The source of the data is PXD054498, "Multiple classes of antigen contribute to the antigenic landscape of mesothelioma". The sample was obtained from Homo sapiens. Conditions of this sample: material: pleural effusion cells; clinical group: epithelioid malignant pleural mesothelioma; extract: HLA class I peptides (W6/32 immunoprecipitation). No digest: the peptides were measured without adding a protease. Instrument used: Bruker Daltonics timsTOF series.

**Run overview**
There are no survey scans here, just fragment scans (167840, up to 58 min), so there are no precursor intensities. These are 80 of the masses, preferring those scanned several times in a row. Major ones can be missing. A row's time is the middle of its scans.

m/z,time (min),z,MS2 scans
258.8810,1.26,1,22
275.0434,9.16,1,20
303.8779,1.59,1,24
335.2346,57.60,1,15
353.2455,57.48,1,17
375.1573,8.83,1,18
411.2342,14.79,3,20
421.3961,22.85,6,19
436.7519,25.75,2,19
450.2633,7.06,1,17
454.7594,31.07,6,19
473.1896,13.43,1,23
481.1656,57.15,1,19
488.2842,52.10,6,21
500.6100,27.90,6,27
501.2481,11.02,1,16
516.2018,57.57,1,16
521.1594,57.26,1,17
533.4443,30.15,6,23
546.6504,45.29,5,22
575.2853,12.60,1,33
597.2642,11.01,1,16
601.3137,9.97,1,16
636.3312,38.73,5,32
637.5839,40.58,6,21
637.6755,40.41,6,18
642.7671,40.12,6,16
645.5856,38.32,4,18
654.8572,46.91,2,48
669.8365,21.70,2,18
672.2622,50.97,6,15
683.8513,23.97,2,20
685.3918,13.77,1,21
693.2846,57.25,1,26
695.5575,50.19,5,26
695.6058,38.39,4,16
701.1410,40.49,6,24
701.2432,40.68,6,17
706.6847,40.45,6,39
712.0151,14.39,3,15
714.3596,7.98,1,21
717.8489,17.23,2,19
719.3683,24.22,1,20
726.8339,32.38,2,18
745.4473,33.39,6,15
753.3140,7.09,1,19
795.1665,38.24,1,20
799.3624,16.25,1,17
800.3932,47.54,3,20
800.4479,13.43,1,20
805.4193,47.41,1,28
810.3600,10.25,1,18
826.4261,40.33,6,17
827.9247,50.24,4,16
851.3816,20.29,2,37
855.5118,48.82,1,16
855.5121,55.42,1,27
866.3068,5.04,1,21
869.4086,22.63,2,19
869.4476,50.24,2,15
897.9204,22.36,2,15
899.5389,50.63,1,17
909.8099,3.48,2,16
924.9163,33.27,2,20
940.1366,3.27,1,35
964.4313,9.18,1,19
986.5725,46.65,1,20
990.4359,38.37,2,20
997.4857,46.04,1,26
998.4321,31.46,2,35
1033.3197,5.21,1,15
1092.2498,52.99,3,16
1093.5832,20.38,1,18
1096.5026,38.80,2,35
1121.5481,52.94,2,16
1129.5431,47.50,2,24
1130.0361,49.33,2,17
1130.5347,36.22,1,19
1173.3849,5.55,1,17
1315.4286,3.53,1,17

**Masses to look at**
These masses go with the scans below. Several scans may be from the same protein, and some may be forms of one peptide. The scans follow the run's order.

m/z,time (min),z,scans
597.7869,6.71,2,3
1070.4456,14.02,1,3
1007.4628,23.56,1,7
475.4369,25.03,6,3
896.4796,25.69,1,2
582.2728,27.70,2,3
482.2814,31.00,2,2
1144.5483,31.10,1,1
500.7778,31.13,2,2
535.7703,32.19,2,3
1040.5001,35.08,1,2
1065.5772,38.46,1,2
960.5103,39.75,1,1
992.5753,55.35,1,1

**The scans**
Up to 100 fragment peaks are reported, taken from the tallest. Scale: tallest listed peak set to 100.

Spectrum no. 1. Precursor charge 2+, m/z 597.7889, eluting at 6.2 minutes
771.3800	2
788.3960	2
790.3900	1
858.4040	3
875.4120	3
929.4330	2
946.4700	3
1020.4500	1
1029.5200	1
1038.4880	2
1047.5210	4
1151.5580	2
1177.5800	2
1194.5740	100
Candidate: FTASGEAEARR
How sure: 99%
Peak annotations:
771.3800	y7-NH3
788.3960	y7
858.4040	y8-NH3
875.4120	y8
929.4330	y9-NH3
946.4700	y9
1020.4500	b10
1029.5200	y10-H2O
1047.5210	y10
1194.5740	parent

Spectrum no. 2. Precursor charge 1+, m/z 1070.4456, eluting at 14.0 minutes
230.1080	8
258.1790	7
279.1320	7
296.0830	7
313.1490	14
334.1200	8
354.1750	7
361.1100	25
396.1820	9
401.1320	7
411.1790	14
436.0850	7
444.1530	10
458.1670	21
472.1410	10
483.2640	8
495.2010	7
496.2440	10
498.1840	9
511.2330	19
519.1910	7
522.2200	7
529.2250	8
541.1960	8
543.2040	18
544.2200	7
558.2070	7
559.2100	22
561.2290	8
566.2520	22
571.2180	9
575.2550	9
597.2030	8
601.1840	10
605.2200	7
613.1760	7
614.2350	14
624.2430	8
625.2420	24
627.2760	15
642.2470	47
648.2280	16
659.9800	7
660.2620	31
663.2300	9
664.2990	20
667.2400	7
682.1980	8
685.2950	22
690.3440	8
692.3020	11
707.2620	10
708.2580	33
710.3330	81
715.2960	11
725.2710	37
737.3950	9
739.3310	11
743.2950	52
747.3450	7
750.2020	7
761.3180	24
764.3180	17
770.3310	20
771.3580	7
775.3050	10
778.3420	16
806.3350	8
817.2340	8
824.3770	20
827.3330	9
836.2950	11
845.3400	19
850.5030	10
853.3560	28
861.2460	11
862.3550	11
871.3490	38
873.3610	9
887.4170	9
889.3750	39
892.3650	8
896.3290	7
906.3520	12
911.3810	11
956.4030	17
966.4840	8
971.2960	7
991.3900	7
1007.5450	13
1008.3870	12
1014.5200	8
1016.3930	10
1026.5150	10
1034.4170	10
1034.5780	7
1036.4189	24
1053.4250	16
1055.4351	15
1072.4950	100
Candidate: MDNPTTTQY
How sure: 99%
Peak annotations:
313.1490	int. NPT
361.1100	b3
411.1790	y3
458.1670	b4
495.2010	y4-NH3
541.1960	b5-H2O
559.2100	b5
642.2470	b6-H2O
660.2620	b6
692.3020	y6-H2O
710.3330	y6
743.2950	b7-H2O
761.3180	b7
806.3350	y7-H2O
824.3770	y7
871.3490	b8-H2O
889.3750	b8
1053.4250	parent-NH3

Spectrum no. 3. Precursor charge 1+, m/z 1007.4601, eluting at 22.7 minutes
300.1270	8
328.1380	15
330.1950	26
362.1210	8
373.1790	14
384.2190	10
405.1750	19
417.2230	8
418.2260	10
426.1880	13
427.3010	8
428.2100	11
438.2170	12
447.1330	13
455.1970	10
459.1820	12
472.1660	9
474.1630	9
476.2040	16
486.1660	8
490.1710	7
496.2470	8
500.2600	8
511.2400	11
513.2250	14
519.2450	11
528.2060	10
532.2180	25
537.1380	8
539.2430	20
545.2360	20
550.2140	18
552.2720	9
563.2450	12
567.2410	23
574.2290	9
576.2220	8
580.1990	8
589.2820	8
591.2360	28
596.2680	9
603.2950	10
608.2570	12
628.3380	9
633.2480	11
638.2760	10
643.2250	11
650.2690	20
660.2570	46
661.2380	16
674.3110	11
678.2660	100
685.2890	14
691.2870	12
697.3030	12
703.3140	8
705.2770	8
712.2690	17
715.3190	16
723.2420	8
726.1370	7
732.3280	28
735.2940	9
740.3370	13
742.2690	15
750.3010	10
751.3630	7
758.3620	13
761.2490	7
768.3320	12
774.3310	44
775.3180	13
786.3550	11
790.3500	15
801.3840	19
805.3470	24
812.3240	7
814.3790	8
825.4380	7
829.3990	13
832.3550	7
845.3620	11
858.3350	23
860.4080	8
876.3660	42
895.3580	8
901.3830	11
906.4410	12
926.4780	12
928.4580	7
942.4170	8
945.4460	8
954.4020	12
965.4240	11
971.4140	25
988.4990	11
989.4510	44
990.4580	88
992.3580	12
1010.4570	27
Candidate: FQEADSPTL
How sure: 99%
Peak annotations:
330.1950	y3
405.1750	b3
417.2230	y4
459.1820	b4-NH3
476.2040	b4
563.2450	a5
591.2360	b5
603.2950	y6
650.2690	a6
660.2570	b6-H2O
661.2380	b6-NH3
678.2660	b6
732.3280	y7
775.3180	b7
858.3350	b8-H2O
860.4080	y8
876.3660	b8
989.4510	parent-H2O
990.4580	parent-NH3

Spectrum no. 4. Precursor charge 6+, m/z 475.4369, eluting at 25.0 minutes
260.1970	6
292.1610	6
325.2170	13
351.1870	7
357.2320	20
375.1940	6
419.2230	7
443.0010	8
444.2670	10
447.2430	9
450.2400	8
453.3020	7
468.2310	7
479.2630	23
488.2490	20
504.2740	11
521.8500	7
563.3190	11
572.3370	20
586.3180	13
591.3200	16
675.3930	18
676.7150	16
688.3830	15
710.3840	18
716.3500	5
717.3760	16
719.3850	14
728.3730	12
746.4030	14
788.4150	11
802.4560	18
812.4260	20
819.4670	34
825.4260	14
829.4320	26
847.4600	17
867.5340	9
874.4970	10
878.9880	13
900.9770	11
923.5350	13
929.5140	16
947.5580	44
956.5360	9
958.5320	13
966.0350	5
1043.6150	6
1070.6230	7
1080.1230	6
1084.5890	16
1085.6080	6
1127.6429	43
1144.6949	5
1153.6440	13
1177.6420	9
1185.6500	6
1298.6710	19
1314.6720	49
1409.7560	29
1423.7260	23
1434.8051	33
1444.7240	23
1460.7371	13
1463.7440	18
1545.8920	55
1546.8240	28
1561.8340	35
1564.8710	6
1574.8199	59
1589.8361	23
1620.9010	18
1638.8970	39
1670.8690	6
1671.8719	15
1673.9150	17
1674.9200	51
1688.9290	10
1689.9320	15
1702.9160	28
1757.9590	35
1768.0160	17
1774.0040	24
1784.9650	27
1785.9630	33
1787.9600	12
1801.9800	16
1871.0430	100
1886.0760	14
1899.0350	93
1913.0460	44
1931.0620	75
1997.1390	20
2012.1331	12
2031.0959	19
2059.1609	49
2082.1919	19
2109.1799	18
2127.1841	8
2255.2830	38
Candidate: no reliable match

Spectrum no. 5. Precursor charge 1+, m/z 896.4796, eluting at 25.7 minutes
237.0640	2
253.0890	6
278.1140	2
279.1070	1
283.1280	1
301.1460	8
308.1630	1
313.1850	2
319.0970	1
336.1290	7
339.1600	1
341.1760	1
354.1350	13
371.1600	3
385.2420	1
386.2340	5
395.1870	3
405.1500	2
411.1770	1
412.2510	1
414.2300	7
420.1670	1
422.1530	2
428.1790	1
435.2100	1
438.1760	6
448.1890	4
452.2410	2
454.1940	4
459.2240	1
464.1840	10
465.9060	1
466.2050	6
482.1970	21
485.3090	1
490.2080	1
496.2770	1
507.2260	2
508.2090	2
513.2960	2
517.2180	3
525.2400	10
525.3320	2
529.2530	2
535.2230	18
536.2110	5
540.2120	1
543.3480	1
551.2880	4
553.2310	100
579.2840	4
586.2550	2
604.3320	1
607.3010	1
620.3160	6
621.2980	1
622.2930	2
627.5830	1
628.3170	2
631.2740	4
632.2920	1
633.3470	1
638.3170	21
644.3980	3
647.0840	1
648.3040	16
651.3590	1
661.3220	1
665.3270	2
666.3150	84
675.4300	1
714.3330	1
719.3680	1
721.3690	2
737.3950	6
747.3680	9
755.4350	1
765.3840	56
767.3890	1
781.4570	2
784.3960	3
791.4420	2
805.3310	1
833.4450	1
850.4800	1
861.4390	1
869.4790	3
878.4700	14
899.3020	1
Candidate: DHTQAIVL
How sure: 99%
Peak annotations:
253.0890	b2
301.1460	int. TQA
313.1850	int. QAI
354.1350	b3
412.2510	int. QAIV
414.2300	int. TQAI
464.1840	b4-H2O
482.1970	b4
525.2400	a5
535.2230	b5-H2O
536.2110	b5-NH3
543.3480	y5
553.2310	b5
638.3170	a6
644.3980	y6
648.3040	b6-H2O
666.3150	b6
737.3950	a7
747.3680	b7-H2O
765.3840	b7
781.4570	y7
878.4700	parent-H2O

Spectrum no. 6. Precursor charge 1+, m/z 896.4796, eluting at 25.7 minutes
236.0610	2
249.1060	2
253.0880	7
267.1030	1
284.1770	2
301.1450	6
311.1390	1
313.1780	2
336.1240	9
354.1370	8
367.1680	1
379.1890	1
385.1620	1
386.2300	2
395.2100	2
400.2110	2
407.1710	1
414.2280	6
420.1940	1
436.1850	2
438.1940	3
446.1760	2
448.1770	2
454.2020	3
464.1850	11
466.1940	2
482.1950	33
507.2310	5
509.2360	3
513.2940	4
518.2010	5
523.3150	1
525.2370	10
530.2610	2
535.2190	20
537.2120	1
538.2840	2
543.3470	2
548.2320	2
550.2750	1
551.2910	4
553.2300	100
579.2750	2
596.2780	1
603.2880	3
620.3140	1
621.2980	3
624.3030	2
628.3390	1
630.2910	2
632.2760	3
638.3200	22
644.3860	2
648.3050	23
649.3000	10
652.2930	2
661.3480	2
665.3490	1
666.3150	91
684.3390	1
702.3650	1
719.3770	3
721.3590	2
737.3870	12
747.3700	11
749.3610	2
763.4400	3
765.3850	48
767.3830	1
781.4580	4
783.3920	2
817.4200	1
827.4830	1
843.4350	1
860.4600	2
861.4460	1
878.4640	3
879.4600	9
The same precursor as scan 5 and at about the same time. Recurring here: scan 5's b3, b4, b5, b6, b7, y5, y6 and y7.
Candidate: DHTQAIVL
How sure: 99%
Peak annotations:
253.0880	b2
301.1450	int. TQA
354.1370	b3
367.1680	int. HTQ
414.2280	int. TQAI
454.2020	a4
464.1850	b4-H2O
482.1950	b4
525.2370	a5
535.2190	b5-H2O
543.3470	y5
553.2300	b5
638.3200	a6
644.3860	y6
648.3050	b6-H2O
649.3000	b6-NH3
666.3150	b6
737.3870	a7
747.3700	b7-H2O
763.4400	y7-H2O
765.3850	b7
781.4580	y7
878.4640	parent-H2O
879.4600	parent-NH3

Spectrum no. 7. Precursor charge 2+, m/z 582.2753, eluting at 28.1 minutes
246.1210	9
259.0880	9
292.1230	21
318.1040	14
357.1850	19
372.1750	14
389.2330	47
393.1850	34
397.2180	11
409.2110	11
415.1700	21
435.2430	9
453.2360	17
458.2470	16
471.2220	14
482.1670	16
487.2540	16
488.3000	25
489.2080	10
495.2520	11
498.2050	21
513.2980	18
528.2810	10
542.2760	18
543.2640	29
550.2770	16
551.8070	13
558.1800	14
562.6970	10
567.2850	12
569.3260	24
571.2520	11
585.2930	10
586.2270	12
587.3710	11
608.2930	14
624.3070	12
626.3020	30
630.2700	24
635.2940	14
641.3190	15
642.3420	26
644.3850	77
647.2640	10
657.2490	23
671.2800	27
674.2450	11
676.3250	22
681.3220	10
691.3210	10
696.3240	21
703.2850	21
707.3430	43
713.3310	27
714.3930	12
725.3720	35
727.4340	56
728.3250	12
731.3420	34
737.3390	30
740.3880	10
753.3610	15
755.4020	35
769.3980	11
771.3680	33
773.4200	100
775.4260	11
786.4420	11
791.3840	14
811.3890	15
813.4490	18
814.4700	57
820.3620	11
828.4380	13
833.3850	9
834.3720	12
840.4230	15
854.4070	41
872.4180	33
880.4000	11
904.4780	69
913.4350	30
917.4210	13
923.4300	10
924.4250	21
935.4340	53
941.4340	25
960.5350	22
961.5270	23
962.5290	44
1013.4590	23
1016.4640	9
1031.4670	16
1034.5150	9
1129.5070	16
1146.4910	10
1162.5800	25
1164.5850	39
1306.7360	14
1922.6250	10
Candidate: EVKNGGWTSW
How sure: 95%
Peak annotations:
292.1230	y2
393.1850	y3
453.2360	b4-H2O
471.2220	b9-H2O²⁺
528.2810	b5
567.2850	b6-H2O
585.2930	b6
753.3610	b7-H2O
771.3680	b7
854.4070	b8-H2O
872.4180	b8
917.4210	y8-H2O
935.4340	y8
941.4340	b9-H2O
1016.4640	y9-H2O
1034.5150	y9

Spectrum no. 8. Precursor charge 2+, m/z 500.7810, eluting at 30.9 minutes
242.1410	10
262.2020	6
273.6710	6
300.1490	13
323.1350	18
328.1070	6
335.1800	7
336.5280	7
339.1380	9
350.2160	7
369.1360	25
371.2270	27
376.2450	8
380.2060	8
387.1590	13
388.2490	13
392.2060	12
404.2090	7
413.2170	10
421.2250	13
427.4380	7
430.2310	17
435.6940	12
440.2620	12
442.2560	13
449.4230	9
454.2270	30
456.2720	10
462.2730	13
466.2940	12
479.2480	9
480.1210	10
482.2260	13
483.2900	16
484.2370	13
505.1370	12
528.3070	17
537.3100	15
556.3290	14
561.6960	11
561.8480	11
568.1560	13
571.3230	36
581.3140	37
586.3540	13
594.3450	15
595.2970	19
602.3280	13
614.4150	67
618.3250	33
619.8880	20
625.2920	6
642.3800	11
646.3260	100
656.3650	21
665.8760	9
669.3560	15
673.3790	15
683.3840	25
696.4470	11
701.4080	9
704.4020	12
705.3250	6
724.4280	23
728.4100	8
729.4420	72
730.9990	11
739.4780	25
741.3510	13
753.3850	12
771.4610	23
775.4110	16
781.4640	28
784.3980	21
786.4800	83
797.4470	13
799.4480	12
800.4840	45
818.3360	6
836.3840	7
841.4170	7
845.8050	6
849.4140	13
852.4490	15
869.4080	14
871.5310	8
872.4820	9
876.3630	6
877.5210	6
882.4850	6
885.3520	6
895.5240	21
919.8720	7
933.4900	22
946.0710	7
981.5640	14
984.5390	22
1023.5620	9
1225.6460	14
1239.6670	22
Candidate: unidentified

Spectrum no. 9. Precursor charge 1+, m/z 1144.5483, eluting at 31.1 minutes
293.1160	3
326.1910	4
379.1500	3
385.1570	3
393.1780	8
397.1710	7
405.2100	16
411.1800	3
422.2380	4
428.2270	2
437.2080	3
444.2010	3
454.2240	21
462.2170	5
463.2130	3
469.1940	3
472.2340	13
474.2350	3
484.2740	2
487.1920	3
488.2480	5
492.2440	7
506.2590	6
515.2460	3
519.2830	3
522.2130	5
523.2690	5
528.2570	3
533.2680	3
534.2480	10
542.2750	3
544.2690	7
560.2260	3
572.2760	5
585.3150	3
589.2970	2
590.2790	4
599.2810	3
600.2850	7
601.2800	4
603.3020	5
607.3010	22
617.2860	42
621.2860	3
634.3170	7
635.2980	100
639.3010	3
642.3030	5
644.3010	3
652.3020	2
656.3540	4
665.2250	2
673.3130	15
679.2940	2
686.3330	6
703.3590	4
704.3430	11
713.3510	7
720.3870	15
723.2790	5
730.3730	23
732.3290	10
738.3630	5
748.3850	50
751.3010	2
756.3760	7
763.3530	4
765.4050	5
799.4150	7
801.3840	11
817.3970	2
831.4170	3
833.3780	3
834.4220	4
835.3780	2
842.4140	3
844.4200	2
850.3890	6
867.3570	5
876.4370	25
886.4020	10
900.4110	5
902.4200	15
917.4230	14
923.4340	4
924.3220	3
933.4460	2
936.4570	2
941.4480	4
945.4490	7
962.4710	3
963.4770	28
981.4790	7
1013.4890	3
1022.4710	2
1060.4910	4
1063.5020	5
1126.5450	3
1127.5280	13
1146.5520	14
Candidate: EITQYIQSY
How sure: 99%
Peak annotations:
393.1780	int. TQY
397.1710	y3
405.2100	int. QYI
454.2240	b4-H2O
472.2340	b4
492.2440	y4-H2O
506.2590	int. ITQY
533.2680	int. QYIQ
607.3010	a5
617.2860	b5-H2O
635.2980	b5
673.3130	y5
720.3870	a6
730.3730	b6-H2O
748.3850	b6
801.3840	y6
876.4370	b7
902.4200	y7
945.4490	b8-H2O
963.4770	b8
1126.5450	parent-H2O
1127.5280	parent-NH3

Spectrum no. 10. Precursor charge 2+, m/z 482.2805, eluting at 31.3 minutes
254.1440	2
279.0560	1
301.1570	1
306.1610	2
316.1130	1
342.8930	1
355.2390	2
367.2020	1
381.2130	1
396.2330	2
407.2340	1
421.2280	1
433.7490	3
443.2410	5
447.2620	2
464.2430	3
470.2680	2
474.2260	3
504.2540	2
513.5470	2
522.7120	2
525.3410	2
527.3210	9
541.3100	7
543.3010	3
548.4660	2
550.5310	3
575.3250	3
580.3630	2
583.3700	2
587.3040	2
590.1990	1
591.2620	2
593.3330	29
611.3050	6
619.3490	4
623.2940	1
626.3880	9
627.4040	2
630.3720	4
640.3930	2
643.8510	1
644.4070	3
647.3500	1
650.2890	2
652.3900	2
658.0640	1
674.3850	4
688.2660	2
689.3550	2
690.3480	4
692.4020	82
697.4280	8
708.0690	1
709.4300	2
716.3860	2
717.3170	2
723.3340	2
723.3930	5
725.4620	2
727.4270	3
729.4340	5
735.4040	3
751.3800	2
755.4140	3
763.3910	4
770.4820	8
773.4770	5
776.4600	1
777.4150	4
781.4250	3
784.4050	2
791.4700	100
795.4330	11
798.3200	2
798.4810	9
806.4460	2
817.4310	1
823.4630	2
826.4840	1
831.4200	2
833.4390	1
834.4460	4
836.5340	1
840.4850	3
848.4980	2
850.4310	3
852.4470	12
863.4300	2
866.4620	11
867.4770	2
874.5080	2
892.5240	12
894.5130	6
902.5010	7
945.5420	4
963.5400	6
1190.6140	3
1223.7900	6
Candidate: ATVVRIGTF
How sure: 99%
Peak annotations:
254.1440	b3-H2O
355.2390	int. VVR
396.2330	y7²⁺
527.3210	b5
575.3250	y5-H2O
593.3330	y5
640.3930	b6
674.3850	y6-H2O
692.4020	y6
697.4280	b7
770.4820	a8
773.4770	y7-H2O
781.4250	b8-NH3
791.4700	y7
798.4810	b8
874.5080	y8-H2O
892.5240	y8
963.5400	parent

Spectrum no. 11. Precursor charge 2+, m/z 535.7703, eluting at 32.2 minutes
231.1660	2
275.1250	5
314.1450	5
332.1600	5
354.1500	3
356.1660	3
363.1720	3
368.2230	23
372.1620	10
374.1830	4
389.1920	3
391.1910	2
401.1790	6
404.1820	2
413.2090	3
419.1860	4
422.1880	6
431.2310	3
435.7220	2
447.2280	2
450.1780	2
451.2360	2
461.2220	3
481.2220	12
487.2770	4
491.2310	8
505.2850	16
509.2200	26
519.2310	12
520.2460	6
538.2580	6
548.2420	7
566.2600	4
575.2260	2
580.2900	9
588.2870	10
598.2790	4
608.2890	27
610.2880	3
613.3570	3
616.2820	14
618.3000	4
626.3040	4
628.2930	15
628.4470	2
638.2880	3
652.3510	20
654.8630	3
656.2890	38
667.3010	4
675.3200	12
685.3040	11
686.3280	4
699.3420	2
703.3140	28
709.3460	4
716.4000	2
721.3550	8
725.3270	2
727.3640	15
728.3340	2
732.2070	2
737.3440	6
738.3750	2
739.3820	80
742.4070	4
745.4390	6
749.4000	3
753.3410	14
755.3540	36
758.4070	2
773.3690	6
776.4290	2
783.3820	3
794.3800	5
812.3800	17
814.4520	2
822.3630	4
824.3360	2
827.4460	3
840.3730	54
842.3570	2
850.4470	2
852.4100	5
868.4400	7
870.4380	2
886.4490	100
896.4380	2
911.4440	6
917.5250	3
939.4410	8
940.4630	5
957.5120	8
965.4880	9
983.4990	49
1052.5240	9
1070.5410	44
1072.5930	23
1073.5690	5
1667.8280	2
Candidate: SPFSFHHVL
How sure: 99%
Peak annotations:
231.1660	y2
275.1250	int. HH
314.1450	b3-H2O
332.1600	b3
354.1500	int. SFH-H2O
368.2230	y3
372.1620	int. SFH
391.1910	a4
401.1790	b4-H2O
419.1860	b4
422.1880	int. FHH
461.2220	b8-H2O²⁺
487.2770	y4-H2O
505.2850	y4
509.2200	int. SFHH
519.2310	int. FSFH
538.2580	a5
548.2420	b5-H2O
566.2600	b5
616.2820	int. PFSFH
652.3510	y5
675.3200	a6
685.3040	b6-H2O
703.3140	b6
739.3820	y6
753.3410	int. PFSFHH
812.3800	a7
822.3630	b7-H2O
840.3730	b7
868.4400	y7-H2O
886.4490	y7
911.4440	a8
939.4410	b8
965.4880	y8-H2O
983.4990	y8
1070.5410	parent

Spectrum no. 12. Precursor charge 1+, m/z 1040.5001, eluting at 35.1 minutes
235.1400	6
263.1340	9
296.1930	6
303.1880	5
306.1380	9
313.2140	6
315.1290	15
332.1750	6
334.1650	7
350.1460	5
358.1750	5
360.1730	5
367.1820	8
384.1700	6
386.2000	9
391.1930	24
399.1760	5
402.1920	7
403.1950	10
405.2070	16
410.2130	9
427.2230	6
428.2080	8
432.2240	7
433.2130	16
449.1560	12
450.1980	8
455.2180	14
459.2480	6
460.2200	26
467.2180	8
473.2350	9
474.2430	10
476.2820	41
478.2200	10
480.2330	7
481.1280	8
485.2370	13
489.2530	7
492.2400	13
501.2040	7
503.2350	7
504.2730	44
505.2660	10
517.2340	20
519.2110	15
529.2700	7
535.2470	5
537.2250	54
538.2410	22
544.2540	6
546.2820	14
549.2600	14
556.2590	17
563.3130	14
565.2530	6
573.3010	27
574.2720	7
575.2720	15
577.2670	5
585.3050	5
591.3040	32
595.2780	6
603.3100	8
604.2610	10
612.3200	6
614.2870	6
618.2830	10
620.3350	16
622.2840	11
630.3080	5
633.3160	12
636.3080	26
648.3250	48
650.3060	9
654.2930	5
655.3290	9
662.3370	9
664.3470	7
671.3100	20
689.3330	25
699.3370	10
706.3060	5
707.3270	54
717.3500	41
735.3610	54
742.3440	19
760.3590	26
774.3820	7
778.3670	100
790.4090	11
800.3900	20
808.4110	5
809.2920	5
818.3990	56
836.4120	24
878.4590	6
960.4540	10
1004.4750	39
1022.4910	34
Candidate: YVAGLSGSTW
How sure: 98%
Peak annotations:
235.1400	a2
263.1340	b2
306.1380	y2
334.1650	b3
391.1930	b4
450.1980	y4
476.2820	a5
504.2730	b5
519.2110	y5-H2O
537.2250	y5
563.3130	a6
573.3010	b6-H2O
591.3040	b6
620.3350	a7
630.3080	b7-H2O
648.3250	b7
650.3060	y6
689.3330	y7-H2O
707.3270	y7
717.3500	b8-H2O
735.3610	b8
760.3590	y8-H2O
778.3670	y8
808.4110	a9
818.3990	b9-H2O
836.4120	b9
1022.4910	parent-H2O

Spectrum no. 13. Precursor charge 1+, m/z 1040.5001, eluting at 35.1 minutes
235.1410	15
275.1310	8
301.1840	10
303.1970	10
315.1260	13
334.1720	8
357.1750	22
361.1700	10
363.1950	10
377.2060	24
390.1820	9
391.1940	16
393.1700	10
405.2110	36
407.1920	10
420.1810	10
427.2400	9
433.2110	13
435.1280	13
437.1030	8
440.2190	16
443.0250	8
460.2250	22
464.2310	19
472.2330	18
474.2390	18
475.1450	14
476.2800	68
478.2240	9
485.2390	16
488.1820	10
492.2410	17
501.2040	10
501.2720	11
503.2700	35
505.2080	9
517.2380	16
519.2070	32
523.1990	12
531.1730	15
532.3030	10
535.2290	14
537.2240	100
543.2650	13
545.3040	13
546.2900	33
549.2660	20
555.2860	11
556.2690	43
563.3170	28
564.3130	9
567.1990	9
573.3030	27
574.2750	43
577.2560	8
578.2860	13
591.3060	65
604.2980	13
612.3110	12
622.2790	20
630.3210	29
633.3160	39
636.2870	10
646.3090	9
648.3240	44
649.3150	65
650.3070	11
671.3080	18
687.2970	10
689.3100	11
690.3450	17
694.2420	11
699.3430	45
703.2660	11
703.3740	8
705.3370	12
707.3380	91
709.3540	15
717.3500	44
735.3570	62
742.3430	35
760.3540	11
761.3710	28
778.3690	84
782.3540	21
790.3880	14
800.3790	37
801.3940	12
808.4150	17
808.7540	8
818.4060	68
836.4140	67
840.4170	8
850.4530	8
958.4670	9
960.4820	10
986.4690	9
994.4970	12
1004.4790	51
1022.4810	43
Same precursor as scan 12 and at about the same time. Recurring here: scan 12's b6, b7, b8, b9, y5, y6, y7 and y8.
Candidate: YVAGLSGSTW
How sure: 99%
Peak annotations:
235.1410	a2
334.1720	b3
363.1950	a4
391.1940	b4
393.1700	y3
519.2070	y5-H2O
537.2240	y5
563.3170	a6
564.3130	a6+i
573.3030	b6-H2O
591.3060	b6
630.3210	b7-H2O
648.3240	b7
650.3070	y6
689.3100	y7-H2O
707.3380	y7
717.3500	b8-H2O
735.3570	b8
760.3540	y8-H2O
778.3690	y8
808.4150	a9
818.4060	b9-H2O
836.4140	b9
1022.4810	parent-H2O

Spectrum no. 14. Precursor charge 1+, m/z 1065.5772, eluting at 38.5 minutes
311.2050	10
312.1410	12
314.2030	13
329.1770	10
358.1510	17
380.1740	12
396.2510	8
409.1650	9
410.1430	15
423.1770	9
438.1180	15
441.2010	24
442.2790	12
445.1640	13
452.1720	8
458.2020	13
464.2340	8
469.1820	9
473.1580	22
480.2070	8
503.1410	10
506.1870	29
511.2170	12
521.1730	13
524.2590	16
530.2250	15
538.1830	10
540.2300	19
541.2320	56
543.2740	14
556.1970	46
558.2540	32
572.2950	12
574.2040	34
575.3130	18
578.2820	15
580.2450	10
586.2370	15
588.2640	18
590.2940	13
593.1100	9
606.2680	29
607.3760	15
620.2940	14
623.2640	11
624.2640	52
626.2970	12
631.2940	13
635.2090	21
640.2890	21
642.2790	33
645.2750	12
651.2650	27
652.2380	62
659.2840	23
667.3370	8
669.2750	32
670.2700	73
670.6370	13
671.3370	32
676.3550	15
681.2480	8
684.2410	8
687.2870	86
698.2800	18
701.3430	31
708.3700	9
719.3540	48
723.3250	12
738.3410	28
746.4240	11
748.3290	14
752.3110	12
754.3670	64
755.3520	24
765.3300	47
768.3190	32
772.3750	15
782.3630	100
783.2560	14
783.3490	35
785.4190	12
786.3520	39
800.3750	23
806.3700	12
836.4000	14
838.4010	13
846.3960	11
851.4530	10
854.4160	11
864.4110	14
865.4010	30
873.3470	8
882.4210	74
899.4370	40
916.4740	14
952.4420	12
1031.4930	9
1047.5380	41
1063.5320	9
Candidate: EVTEFISKL
How sure: 90%
Peak annotations:
441.2010	b4-H2O
578.2820	a5
588.2640	b5-H2O
606.2680	b5
607.3760	y5
701.3430	b6-H2O
719.3540	b6
806.3700	b7
916.4740	b8-H2O
1047.5380	parent-H2O

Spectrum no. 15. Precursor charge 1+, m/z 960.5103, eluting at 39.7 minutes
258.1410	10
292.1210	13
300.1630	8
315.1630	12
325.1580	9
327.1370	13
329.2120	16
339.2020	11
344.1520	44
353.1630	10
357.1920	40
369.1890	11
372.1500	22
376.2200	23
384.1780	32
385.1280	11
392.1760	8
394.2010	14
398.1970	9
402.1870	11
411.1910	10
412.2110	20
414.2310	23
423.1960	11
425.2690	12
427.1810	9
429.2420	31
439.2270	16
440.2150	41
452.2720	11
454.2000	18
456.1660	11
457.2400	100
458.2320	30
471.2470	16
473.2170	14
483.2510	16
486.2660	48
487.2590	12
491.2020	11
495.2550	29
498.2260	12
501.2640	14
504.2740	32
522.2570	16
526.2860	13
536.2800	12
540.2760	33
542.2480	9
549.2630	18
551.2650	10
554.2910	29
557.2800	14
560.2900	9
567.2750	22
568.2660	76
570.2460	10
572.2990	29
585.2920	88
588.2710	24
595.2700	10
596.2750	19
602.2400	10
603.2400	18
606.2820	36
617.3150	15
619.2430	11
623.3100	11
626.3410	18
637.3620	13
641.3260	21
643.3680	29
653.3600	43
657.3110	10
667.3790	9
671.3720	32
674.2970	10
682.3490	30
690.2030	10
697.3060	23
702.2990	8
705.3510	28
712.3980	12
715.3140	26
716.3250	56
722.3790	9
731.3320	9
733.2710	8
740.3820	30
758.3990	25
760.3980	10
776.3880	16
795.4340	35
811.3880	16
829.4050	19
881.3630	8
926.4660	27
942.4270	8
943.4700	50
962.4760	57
Candidate: SAANIQPIF
How sure: 95%
Peak annotations:
327.1370	b4-NH3
339.2020	int. IQP
344.1520	b4
376.2200	y3
429.2420	a5
439.2270	b5-H2O
440.2150	b5-NH3
457.2400	b5
486.2660	y4-H2O
487.2590	y4-NH3
504.2740	y4
567.2750	b6-H2O
568.2660	b6-NH3
585.2920	b6
682.3490	b7
795.4340	b8
943.4700	parent-NH3

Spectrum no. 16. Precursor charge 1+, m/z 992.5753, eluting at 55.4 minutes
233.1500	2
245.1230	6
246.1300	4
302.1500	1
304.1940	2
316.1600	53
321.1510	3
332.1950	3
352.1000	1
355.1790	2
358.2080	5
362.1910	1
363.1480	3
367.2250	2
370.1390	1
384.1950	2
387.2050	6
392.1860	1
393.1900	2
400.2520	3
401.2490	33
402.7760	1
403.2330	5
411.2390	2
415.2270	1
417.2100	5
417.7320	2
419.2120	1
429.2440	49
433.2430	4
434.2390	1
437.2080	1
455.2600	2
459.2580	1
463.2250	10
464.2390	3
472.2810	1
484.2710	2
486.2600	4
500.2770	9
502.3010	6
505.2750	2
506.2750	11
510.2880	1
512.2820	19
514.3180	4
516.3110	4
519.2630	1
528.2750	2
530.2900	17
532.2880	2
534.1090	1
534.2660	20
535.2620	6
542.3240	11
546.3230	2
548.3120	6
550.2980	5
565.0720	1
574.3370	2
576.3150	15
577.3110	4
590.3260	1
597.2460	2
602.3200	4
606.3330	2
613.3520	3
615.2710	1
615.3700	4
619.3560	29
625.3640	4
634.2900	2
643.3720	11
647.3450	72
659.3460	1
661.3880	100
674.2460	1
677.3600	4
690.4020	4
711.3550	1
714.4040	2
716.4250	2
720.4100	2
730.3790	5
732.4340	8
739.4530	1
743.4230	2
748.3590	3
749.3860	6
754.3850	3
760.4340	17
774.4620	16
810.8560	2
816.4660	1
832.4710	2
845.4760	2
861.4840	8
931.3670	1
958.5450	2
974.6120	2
Candidate: FAIPFAITI
How sure: 95%
Peak annotations:
233.1500	y2
245.1230	int. PF
304.1940	a3
316.1600	int. PFA
332.1950	b3
358.2080	int. IPF
401.2490	a4
411.2390	b4-H2O
429.2440	b4
433.2430	int. FAIT
434.2390	int. FAIT+i
530.2900	int. PFAIT
546.3230	y5-H2O
548.3120	a5
576.3150	b5
577.3110	b5+i
619.3560	a6
643.3720	y6-H2O
647.3450	b6
661.3880	y6
732.4340	a7
760.4340	b7
774.4620	y7
861.4840	b8

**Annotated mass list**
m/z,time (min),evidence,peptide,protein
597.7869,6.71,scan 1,FTASGEAEARR,ITGB7
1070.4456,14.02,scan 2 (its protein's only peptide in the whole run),MDNPTTTQY,DYNLRB1 (rests on one peptide)
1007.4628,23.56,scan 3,FQEADSPTL,ITGB7
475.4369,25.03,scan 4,unknown,-
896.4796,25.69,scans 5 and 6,DHTQAIVL,ITGB7
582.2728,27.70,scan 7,EVKNGGWTSW,GRHPR
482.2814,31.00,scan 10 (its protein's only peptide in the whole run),ATVVRIGTF,CDCP1 (rests on one peptide)
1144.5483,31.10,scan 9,EITQYIQSY,NAIP
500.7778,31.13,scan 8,unknown,-
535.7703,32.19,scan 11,SPFSFHHVL,ITGB7
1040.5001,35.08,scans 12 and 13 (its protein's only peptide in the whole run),YVAGLSGSTW,PLA2G4A (rests on one peptide)
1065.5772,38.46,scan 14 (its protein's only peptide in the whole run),EVTEFISKL,ZCCHC14 (rests on one peptide)
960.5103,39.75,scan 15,SAANIQPIF,ITGB7
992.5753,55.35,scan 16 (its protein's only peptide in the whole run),FAIPFAITI,ADORA2B (rests on one peptide)

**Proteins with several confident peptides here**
- Scans 1, 3, 5, 6, 11 and 15: 5 peptides of Integrin beta-7 (ITGB7, P26010). These scans cover residues 69-79, 225-233, 338-346, 722-729 and 790-798 of its 798 residues.